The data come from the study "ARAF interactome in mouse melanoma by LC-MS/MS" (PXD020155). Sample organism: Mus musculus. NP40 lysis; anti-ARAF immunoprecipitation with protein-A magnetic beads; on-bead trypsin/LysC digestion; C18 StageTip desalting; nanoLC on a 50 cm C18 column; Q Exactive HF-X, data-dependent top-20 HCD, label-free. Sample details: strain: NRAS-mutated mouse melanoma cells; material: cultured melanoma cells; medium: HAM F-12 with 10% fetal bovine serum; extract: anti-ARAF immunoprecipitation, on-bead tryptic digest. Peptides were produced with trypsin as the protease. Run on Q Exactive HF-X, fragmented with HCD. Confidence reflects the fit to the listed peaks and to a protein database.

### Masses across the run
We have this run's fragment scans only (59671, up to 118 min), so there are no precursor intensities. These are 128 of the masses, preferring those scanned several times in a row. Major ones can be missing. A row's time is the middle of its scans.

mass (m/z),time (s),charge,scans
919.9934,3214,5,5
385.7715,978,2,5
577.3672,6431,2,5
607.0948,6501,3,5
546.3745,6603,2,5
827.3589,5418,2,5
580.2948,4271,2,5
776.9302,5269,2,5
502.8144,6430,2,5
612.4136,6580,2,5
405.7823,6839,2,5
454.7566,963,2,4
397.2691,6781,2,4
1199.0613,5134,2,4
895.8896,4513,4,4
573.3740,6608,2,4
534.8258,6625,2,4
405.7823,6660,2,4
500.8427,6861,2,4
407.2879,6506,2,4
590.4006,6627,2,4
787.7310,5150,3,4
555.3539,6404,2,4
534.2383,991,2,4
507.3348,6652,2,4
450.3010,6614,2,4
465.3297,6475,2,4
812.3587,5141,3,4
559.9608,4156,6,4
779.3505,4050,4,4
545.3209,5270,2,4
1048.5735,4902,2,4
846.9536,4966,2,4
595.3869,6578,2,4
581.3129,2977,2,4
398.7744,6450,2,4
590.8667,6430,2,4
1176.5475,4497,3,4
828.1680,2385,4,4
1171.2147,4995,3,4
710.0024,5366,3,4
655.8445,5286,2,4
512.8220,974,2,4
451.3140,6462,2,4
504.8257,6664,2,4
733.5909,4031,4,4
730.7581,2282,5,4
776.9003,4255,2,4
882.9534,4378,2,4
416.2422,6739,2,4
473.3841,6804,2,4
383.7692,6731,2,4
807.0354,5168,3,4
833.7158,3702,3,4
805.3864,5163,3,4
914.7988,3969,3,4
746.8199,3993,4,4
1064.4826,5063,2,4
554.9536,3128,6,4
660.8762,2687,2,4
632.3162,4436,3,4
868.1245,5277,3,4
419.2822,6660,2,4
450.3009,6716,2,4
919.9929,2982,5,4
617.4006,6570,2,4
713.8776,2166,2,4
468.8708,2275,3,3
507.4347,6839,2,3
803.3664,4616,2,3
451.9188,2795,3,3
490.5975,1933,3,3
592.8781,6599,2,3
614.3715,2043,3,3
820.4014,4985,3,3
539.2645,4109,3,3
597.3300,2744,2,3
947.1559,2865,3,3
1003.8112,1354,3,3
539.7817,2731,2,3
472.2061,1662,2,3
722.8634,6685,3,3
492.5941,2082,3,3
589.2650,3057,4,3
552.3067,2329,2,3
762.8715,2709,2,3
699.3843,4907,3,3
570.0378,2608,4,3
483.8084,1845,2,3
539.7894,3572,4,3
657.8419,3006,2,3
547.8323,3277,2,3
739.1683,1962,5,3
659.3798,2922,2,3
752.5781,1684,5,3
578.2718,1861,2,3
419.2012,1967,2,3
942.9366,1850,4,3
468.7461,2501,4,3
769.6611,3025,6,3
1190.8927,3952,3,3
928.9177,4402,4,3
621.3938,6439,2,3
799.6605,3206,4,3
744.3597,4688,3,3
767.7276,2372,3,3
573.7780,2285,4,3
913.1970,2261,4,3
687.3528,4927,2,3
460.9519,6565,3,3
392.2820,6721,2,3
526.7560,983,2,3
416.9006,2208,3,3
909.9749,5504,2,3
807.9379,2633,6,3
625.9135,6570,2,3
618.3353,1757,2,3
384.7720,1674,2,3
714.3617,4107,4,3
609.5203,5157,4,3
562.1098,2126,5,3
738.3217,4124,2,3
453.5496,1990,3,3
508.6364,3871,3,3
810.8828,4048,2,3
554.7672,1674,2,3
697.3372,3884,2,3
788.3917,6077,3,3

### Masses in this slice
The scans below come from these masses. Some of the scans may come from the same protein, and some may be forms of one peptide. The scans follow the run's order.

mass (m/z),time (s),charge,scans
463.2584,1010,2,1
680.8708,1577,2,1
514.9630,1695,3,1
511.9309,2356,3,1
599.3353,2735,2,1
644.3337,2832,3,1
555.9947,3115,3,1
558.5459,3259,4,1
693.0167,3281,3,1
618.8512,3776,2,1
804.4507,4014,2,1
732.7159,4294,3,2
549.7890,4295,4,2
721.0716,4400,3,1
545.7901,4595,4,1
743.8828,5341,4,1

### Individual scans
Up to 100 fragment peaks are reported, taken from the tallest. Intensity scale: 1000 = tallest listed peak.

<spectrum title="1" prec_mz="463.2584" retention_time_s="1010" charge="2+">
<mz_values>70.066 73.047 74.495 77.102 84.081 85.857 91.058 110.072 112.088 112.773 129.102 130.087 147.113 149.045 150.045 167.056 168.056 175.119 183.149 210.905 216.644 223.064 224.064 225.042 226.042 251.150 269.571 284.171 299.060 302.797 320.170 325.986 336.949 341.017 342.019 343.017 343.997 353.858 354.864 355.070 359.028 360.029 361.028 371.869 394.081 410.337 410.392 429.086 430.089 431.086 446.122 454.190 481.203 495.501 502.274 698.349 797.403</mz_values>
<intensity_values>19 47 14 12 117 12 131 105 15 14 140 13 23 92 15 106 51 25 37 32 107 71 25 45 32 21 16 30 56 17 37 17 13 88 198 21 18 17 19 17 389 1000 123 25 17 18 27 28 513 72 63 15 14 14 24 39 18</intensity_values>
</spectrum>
Matched peaks: 147.113 = y1 +K; 284.171 = y2 +H; 698.349 = y6; 797.403 = y7 +V; 129.102 = y1-H2O; 130.087 = y1-NH3; 84.081 = imm K-NH3; 110.072 = imm H
Candidate sequences:
- KVADDLHK [50%]
- none of these [50%]

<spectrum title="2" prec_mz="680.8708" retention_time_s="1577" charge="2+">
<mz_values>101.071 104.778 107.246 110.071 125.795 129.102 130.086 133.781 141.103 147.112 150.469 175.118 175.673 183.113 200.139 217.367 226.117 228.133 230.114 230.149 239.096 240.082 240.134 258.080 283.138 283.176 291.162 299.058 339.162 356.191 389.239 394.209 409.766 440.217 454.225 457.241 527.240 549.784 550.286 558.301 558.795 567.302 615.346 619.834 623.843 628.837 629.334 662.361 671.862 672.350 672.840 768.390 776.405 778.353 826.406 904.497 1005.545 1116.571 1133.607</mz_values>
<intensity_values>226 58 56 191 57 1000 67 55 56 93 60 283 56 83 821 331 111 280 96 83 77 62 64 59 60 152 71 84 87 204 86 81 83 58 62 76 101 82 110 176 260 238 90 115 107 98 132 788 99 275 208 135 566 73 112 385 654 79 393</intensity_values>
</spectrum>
Matched peaks: 175.118 = y1 +R; 662.361 = y5; 776.405 = y6 +N; 904.497 = y7 +K; 1005.545 = y8 +T; 1133.607 = y9 +Q; 567.302 = y9(2+); 623.843 = y10(2+) +L; 228.133 = b2 +NL; 356.191 = b3 +Q; 457.241 = b4 +T; 1116.571 = y9-NH3; 558.301 = y9-H2O(2+); 558.795 = y9-NH3(2+); 339.162 = b3-NH3; 440.217 = b4-NH3; 200.139 = a2; 671.862 = precursor-H2O(2+); 672.350 = precursor-NH3(2+); 230.114 = internal-QT; 230.149 = internal-TK; 101.071 = imm Q
Candidate sequences:
- NLQTKNPNYIR [99%]

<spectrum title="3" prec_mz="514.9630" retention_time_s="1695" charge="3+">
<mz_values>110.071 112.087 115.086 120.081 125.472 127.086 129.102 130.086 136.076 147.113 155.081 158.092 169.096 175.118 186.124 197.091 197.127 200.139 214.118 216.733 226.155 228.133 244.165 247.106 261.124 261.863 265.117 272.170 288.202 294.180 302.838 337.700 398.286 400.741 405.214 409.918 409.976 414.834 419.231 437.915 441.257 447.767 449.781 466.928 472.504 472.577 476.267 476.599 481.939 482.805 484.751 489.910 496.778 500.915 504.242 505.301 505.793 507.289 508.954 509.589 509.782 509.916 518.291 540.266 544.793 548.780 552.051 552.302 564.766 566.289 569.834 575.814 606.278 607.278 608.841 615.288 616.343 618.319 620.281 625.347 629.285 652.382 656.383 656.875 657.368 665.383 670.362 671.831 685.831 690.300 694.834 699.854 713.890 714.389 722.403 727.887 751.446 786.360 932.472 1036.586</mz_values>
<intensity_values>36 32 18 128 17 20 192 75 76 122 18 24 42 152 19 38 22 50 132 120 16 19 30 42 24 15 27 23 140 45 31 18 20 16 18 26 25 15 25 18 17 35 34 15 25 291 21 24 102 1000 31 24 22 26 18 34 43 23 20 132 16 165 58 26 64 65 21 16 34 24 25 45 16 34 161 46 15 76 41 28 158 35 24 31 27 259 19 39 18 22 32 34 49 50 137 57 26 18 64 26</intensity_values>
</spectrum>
Matched peaks: 147.113 = y1 +K; 294.180 = y2 +F; 566.289 = y5 +GSQ; 932.472 = y9; 544.793 = y10(2+) +R; 608.841 = y11(2+) +K; 665.383 = y12(2+) +L; 722.403 = y13(2+) +N; 481.939 = y13(3+); 214.118 = b2 +VN; 625.347 = b12(2+); 129.102 = y1-H2O; 130.086 = y1-NH3; 405.214 = y3-NH3; 656.383 = y12-H2O(2+); 656.875 = y12-NH3(2+); 713.890 = y13-NH3(2+); 197.091 = b2-NH3; 616.343 = b12-H2O(2+); 186.124 = a2; 508.954 = precursor-H2O(3+); 398.286 = internal-LKR; 112.087 = imm R-NH3; 120.081 = imm F; 714.389 = y13-NH3(2+)+i
Candidate sequences:
- VNLKRPPTAGSQFK [99%]

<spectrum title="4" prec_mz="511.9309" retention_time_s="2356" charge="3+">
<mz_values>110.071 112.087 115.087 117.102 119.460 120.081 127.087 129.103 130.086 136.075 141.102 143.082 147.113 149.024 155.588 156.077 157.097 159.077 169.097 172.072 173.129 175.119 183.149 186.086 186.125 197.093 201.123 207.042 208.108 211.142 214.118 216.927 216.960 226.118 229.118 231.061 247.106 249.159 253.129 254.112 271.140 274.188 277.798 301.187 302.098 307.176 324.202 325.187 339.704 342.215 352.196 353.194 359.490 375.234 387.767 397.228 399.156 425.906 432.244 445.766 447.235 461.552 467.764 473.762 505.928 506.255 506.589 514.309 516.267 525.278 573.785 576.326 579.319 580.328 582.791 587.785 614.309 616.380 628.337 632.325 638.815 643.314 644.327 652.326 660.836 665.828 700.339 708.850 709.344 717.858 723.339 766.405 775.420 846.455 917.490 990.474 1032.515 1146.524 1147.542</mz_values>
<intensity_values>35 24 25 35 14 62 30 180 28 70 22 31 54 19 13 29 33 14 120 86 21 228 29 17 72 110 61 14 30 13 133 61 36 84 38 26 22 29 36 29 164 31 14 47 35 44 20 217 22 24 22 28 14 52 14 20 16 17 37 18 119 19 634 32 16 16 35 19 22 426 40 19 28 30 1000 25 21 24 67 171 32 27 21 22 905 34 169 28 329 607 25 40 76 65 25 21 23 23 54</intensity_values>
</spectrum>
Matched peaks: 175.119 = y1 +R; 274.188 = y2 +V; 375.234 = y3 +T; 339.704 = y5(2+) +FR; 432.244 = y7(2+) +AN; 467.764 = y8(2+) +A; 525.278 = y9(2+) +D; 582.791 = y10(2+) +D; 632.325 = y11(2+) +V; 660.836 = y12(2+) +G; 717.858 = y13(2+) +N; 214.118 = b2 +VN; 271.140 = b3 +G; 514.309 = y4-NH3; 775.420 = y6-NH3; 846.455 = y7-NH3; 917.490 = y8-NH3; 1032.515 = y9-NH3; 516.267 = y9-H2O(2+); 1147.542 = y10-NH3; 573.785 = y10-H2O(2+); 652.326 = y12-NH3(2+); 708.850 = y13-H2O(2+); 709.344 = y13-NH3(2+); 197.093 = b2-NH3; 253.129 = b3-H2O; 254.112 = b3-NH3; 352.196 = b4-H2O; 186.125 = a2; 505.928 = precursor-H2O(3+); 506.255 = precursor-NH3(3+); 115.087 = internal-AA-CO; 129.103 = internal-GV-CO; 143.082 = internal-AA; 157.097 = internal-GV; 172.072 = internal-NG; 173.129 = internal-TV-CO; 186.086 = internal-AN; 201.123 = internal-TV; 231.061 = internal-DD; 302.098 = internal-DDA; 112.087 = imm R-NH3; 120.081 = imm F
Candidate sequences:
- VNGVDDAANFRTVR [99%]

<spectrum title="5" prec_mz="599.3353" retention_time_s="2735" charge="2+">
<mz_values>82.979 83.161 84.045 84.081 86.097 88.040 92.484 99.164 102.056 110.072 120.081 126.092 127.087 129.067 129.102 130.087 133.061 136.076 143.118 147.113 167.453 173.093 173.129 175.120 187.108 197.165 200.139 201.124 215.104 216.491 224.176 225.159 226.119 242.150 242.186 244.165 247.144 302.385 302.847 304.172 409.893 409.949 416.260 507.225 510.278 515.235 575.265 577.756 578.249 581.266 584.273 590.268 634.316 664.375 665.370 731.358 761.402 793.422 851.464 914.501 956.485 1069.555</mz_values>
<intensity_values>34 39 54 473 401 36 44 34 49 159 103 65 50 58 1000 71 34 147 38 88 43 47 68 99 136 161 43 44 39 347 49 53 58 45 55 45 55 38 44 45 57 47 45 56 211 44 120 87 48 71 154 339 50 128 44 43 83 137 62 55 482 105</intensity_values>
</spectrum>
Matched peaks: 175.120 = y1 +R; 416.260 = y3 +LQ; 664.375 = y5 +FT; 793.422 = y6 +E; 956.485 = y7 +Y; 1069.555 = y8 +I; 242.186 = b2 +KI; 224.176 = b2-H2O; 225.159 = b2-NH3; 84.045 = imm E-H2O; 84.081 = imm K-NH3; 86.097 = imm L/I; 102.056 = imm E; 120.081 = imm F; 136.076 = imm Y
Candidate sequences:
- KIYEFTLQR [99%]

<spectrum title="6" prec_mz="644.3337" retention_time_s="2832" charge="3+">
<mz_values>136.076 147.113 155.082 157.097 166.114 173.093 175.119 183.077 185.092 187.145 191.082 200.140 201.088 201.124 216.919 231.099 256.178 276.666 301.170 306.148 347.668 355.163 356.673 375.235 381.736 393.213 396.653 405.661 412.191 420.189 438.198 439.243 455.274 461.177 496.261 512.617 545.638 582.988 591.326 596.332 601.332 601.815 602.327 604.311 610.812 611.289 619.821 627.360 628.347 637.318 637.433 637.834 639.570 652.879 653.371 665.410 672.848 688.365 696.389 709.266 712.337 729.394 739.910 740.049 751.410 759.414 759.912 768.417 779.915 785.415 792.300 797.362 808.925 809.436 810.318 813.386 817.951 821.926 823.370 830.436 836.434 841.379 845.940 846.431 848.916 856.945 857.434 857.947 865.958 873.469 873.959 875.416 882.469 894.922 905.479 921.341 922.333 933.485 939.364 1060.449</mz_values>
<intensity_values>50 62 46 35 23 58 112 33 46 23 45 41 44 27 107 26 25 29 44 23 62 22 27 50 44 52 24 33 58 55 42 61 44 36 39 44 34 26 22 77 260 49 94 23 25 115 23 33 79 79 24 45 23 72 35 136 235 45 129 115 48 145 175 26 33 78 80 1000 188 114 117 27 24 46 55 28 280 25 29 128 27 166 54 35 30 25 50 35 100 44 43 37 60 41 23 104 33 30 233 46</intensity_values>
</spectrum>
Matched peaks: 175.119 = y1 +R; 166.114 = y2(2+) +R; 601.815 = y9(2+); 672.848 = y11(2+) +AA; 729.394 = y12(2+) +I; 779.915 = y13(2+) +T; 830.436 = y14(2+) +T; 865.958 = y15(2+) +A; 201.088 = b2 +EA; 836.434 = y7-NH3; 821.926 = y14-NH3(2+); 856.945 = y15-H2O(2+); 857.434 = y15-NH3(2+); 183.077 = b2-H2O; 355.163 = b4-H2O; 173.093 = a2; 136.076 = imm Y
Candidate sequences:
- EAATTIAAYWHGTQVRR [99%]

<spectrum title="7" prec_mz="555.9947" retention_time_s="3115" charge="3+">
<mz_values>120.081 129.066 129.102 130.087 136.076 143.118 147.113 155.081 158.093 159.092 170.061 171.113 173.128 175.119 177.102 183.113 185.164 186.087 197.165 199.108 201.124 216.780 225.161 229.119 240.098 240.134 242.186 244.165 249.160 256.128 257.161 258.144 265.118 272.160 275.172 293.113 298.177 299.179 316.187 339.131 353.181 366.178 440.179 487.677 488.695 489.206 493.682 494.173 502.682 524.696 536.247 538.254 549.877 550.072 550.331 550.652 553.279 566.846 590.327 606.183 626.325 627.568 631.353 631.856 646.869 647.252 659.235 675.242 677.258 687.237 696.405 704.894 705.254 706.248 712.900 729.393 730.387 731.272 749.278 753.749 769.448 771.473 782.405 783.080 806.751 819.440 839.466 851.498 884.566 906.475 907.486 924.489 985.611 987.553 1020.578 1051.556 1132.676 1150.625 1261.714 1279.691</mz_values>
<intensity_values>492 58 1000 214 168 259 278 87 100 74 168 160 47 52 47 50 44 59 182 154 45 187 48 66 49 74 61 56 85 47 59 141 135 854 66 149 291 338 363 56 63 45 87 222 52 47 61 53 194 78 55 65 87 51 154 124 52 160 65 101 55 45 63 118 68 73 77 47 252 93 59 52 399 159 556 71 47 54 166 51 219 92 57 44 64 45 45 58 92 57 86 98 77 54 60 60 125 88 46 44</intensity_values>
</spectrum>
Relative to scan 5, the neutral mass is about 468.31 Da heavier. Recurring here: that scan's b2. Shifted by that mass: scan 5's y3 to 884.566 (y7 here), y5 to 1132.676 (y9 here), y6 to 1261.714 (y10 here).
Matched peaks: 147.113 = y1 +K; 275.172 = y2 +Q; 244.165 = y4(2+) +IV; 771.473 = y6 +QR; 884.566 = y7 +L; 985.611 = y8 +T; 1132.676 = y9 +F; 566.846 = y9(2+); 1261.714 = y10 +E; 712.900 = y11(2+) +Y; 769.448 = y12(2+) +I; 242.186 = b2 +KI; 782.405 = b6; 590.327 = b9(2+) +LQR; 646.869 = b10(2+) +I; 696.405 = b11(2+) +V; 129.102 = y1-H2O; 130.087 = y1-NH3; 257.161 = y2-H2O; 258.144 = y2-NH3; 225.161 = b2-NH3; 440.179 = internal-YEF; 120.081 = imm F; 136.076 = imm Y
Candidate sequences:
- KIYEFTLQRIVQK [99%]

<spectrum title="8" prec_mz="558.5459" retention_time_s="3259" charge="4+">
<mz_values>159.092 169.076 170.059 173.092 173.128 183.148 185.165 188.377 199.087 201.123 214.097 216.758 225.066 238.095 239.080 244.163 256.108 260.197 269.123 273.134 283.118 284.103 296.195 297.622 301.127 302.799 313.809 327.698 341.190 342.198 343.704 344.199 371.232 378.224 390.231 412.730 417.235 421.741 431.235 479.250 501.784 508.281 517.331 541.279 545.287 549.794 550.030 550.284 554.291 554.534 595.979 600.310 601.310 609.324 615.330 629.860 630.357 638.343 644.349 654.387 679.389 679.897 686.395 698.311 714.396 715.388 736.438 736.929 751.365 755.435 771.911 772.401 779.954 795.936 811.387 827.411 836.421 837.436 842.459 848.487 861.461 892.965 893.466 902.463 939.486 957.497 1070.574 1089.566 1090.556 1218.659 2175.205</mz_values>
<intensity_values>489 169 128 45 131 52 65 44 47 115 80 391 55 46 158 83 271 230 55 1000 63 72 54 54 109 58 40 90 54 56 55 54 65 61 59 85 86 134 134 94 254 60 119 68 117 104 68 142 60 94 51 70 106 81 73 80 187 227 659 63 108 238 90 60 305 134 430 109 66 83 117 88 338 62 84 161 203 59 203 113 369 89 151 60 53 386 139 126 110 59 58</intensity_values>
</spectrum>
Matched peaks: 260.197 = y2 +LK; 517.331 = y4 +KE; 654.387 = y5 +H; 327.698 = y5(2+); 755.435 = y6 +T; 378.224 = y6(2+); 842.459 = y7 +S; 421.741 = y7(2+); 957.497 = y8 +D; 479.250 = y8(2+); 1070.574 = y9 +L; 609.324 = y10(2+) +F; 795.936 = y13(2+) +PYL; 644.349 = y16(3+) +PSR; 301.127 = b2 +NW; 371.232 = y3-H2O; 412.730 = y7-H2O(2+); 939.486 = y8-H2O; 600.310 = y10-H2O(2+); 283.118 = b2-H2O; 284.103 = b2-NH3; 273.134 = a2; 554.291 = precursor-NH3(4+); 341.190 = internal-PSR; 508.281 = internal-HKEL; 159.092 = imm W
Candidate sequences:
- NWPSRPYLFLDSTHKELK [98%]

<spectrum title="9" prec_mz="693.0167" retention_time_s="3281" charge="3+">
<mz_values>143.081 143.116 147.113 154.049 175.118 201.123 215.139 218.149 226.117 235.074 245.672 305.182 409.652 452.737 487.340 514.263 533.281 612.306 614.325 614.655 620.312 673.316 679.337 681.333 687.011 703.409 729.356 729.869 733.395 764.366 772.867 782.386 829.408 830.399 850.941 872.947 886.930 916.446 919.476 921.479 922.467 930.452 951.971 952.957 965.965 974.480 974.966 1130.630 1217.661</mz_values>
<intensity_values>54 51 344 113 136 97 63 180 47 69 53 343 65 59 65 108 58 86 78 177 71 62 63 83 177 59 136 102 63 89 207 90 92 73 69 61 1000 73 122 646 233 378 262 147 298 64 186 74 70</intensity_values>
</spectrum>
Matched peaks: 147.113 = y1 +K; 218.149 = y2 +A; 305.182 = y3 +S; 733.395 = y7; 782.386 = y13(2+); 612.306 = y15(3+) +RD; 514.263 = b4; 452.737 = b7(2+) +FSR; 729.356 = b11(2+); 772.867 = b12(2+) +S; 829.408 = b13(2+) +L; 886.930 = b14(2+) +D; 930.452 = b15(2+) +S; 965.965 = b16(2+) +A; 201.123 = y2-NH3; 764.366 = b12-NH3(2+); 215.139 = a2; 687.011 = precursor-H2O(3+)
Candidate sequences:
- LERDFSRYNYLSLDSAK [99%]

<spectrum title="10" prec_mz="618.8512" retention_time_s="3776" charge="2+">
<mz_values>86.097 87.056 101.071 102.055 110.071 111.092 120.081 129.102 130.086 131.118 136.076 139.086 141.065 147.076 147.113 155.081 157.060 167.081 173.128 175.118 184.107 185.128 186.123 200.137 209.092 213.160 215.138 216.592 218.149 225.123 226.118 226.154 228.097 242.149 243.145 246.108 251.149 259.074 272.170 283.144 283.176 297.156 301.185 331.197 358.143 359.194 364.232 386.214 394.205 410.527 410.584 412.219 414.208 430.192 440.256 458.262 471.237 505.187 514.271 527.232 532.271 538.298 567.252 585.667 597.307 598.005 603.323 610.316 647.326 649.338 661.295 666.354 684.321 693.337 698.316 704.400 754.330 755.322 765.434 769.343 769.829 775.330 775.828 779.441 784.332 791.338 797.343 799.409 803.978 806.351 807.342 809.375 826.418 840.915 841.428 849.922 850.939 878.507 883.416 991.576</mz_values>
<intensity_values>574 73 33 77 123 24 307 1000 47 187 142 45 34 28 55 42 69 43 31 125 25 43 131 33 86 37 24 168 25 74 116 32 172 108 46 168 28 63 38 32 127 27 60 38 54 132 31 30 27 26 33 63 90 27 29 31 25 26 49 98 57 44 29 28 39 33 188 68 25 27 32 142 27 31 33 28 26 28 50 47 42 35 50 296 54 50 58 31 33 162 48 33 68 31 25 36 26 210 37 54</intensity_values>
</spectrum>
Matched peaks: 175.118 = y1 +R; 538.298 = y4 +SYI; 666.354 = y5 +Q; 779.441 = y6 +I; 878.507 = y7 +V; 991.576 = y8 +L; 246.108 = b3 +SSA; 359.194 = b4 +L; 458.262 = b5 +V; 649.338 = y5-NH3; 157.060 = b2-H2O; 228.097 = b3-H2O; 440.256 = b5-H2O; 147.076 = a2; 331.197 = a4; 86.097 = imm L/I; 101.071 = imm Q; 136.076 = imm Y
Candidate sequences:
- SSALVIQSYIR [99%]

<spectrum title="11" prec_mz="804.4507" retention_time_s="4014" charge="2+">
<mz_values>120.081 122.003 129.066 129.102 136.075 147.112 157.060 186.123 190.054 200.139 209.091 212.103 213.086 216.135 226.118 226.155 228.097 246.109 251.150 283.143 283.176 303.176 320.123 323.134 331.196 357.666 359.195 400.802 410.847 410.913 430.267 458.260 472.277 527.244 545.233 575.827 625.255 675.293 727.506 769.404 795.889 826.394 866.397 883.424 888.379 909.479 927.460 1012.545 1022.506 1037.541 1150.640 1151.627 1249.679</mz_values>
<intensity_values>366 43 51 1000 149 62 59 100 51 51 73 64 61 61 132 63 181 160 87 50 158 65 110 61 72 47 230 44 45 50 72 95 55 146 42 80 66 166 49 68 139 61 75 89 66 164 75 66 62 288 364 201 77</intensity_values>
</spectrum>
Relative to scan 10, the neutral mass is about 371.20 Da heavier. Shared peaks include scan 10's b3, b4 and b5. Moved by the same mass: that scan's y4 to 909.479 (y7 here), y5 to 1037.541 (y8 here), y6 to 1150.640 (y9 here).
Matched peaks: 147.112 = y1 +K; 909.479 = y7; 1037.541 = y8 +Q; 1150.640 = y9 +I; 575.827 = y9(2+); 246.109 = b3 +SSA; 359.195 = b4 +L; 458.260 = b5 +V; 129.102 = y1-H2O; 157.060 = b2-H2O; 228.097 = b3-H2O; 769.404 = b8-NH3; 331.196 = a4; 430.267 = a5; 136.075 = imm Y
Candidate sequences:
- SSALVIQSYIRGWK [90%]

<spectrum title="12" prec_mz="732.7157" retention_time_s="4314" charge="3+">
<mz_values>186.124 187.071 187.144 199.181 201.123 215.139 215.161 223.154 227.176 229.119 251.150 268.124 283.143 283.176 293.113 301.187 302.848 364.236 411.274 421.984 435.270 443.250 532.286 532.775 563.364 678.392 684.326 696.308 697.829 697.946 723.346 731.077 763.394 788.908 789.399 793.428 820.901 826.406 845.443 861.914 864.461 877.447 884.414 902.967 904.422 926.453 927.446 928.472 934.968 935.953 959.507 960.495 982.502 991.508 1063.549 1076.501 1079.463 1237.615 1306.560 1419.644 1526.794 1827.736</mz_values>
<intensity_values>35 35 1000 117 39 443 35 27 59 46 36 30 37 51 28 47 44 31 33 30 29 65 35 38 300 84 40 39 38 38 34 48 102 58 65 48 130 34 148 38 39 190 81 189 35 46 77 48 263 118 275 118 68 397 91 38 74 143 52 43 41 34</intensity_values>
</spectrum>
Matched peaks: 563.364 = y4; 678.392 = y5 +D; 793.428 = y6 +D; 763.394 = y12(2+); 820.901 = y13(2+) +D; 877.447 = y14(2+) +I; 934.968 = y15(2+) +D; 991.508 = y16(2+) +L; 215.139 = b2 +TL; 443.250 = b4 +LD; 788.908 = y13-CH4SO(2+); 902.967 = y15-CH4SO(2+); 926.453 = y15-NH3(2+); 959.507 = y16-CH4SO(2+); 982.502 = y16-H2O(2+); 187.144 = a2; 199.181 = internal-LL-CO; 201.123 = internal-LD-CO; 227.176 = internal-LL; 229.119 = internal-LD; 532.286 = internal-DFRI
Candidate sequences:
- TLLDIDNTRM[Oxidation]TLDDFRIK [90%]

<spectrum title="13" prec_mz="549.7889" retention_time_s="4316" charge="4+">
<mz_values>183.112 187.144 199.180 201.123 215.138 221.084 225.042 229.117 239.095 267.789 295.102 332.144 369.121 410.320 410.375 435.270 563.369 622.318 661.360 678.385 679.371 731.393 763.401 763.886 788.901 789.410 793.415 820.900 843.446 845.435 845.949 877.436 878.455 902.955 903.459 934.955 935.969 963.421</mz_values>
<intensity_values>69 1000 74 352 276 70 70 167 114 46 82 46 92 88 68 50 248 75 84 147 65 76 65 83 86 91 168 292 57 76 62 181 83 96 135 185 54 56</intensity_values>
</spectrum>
The same neutral mass as scan 12, in a different charge state and at about the same time. The peaks in common include that scan's b2, y4, y5, y6, y12(2+), y13(2+), y14(2+) and y15(2+).
Matched peaks: 563.369 = y4; 678.385 = y5 +D; 793.415 = y6 +D; 763.401 = y12(2+); 820.900 = y13(2+) +D; 877.436 = y14(2+) +I; 934.955 = y15(2+) +D; 215.138 = b2 +TL; 661.360 = y5-NH3; 731.393 = y12-CH4SO(2+); 788.901 = y13-CH4SO(2+); 902.955 = y15-CH4SO(2+); 187.144 = a2; 201.123 = internal-LD-CO; 229.117 = internal-LD; 789.410 = y13-CH4SO(2+)+i; 903.459 = y15-CH4SO(2+)+i
Candidate sequences:
- TLLDIDNTRM[Oxidation]TLDDFRIK [90%]

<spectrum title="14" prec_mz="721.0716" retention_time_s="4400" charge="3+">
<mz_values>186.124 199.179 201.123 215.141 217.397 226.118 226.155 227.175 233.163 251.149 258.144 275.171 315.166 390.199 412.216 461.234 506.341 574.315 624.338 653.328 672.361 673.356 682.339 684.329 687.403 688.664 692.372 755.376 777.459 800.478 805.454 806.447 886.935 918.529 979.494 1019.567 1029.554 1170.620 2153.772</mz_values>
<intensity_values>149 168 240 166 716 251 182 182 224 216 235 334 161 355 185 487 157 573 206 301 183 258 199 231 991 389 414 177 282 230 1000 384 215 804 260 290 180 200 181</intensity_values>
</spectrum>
Matched peaks: 275.171 = y2 +QK; 390.199 = y3 +D; 461.234 = y4 +A; 574.315 = y5 +L; 687.403 = y6 +L; 800.478 = y7 +L; 692.372 = b6; 805.454 = b7 +L; 918.529 = b8 +L; 624.338 = b11(2+) +TNN; 258.144 = y2-NH3; 672.361 = b12-H2O(2+); 777.459 = a7; 199.179 = internal-LL-CO; 227.175 = internal-LL
Candidate sequences:
- STSRIFLLTNNNLLLADQK [99%]

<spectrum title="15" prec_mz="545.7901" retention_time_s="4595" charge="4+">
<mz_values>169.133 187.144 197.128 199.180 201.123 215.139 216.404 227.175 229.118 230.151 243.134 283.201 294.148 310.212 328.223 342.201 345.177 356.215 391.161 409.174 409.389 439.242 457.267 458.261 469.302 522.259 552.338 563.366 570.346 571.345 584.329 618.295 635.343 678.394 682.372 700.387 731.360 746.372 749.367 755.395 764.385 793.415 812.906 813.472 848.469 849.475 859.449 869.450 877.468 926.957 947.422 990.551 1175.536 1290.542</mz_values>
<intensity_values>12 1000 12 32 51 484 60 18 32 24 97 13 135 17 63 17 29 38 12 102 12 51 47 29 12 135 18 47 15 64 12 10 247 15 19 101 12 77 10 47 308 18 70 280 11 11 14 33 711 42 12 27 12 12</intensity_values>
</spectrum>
Relative to scan 12, the neutral mass is about 15.99 Da lighter. Recurring here: that scan's b2, y4, y5 and y6. Shifted by that mass, divided by the ion's charge: that scan's y12(2+) to 755.395, y13(2+) to 812.906, y14(2+) to 869.450, y15(2+) to 926.957.
Matched peaks: 563.366 = y4; 678.394 = y5 +D; 793.415 = y6 +D; 755.395 = y12(2+); 812.906 = y13(2+) +D; 869.450 = y14(2+) +I; 926.957 = y15(2+) +D; 215.139 = b2 +TL; 328.223 = b3 +L; 197.128 = b2-H2O; 310.212 = b3-H2O; 187.144 = a2; 342.201 = internal-LLD
Candidate sequences:
- TLLDIDNTRMTLDDFRIK [90%]
Further peaks fit a co-eluting peptide: TLLELLDM[Oxidation]K [z=2] - 294.148 = y2; 409.174 = y3; 457.267 = b4; 522.259 = y4; 570.346 = b5; 635.343 = y5; 764.385 = y6; 877.468 = y7; 990.551 = y8

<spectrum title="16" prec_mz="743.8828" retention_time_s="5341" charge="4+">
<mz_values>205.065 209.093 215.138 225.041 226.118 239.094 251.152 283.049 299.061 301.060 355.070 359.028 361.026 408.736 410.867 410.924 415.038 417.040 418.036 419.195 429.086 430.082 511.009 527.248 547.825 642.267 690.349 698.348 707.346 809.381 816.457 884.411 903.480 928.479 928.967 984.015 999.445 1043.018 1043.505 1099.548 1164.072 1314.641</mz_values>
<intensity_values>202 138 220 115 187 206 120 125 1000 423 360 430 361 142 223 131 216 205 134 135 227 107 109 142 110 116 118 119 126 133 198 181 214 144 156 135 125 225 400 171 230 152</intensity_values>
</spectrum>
Matched peaks: nothing assigned
Candidate sequences: not identified

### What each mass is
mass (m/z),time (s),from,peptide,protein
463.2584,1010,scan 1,KVADDLHK (uncertain),"Ktn1, if the peptide is right"
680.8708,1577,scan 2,NLQTKNPNYIR,Myo1b
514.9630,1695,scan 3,VNLKRPPTAGSQFK,Myo1b
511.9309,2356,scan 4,VNGVDDAANFRTVR,Myo1b
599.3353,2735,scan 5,KIYEFTLQR,Myo1b
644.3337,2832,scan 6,EAATTIAAYWHGTQVRR,a variant or close relative of Myo1b
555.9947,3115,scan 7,KIYEFTLQRIVQK,Myo1b
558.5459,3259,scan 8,NWPSRPYLFLDSTHKELK,Myo1b
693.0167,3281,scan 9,LERDFSRYNYLSLDSAK,Myo1b
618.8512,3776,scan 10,SSALVIQSYIR,Myo1b
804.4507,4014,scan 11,SSALVIQSYIRGWK,Myo1b
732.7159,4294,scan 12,TLLDIDNTRM[Oxidation]TLDDFRIK,"KRT9 of Homo sapiens (or a close relative), a contaminant"
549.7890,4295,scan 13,TLLDIDNTRM[Oxidation]TLDDFRIK,"KRT9 of Homo sapiens (or a close relative), a contaminant"
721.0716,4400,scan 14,STSRIFLLTNNNLLLADQK,Myo1b
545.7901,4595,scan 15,TLLDIDNTRMTLDDFRIK,"KRT9 of Homo sapiens (or a close relative), a contaminant"
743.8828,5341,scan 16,unknown,-

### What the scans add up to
- Scans 2, 3, 4, 5, 6, 7, 8, 9, 10, 11 and 14: 11 peptides of Unconventional myosin-Ib (Myo1b, P46735) or of its close relatives.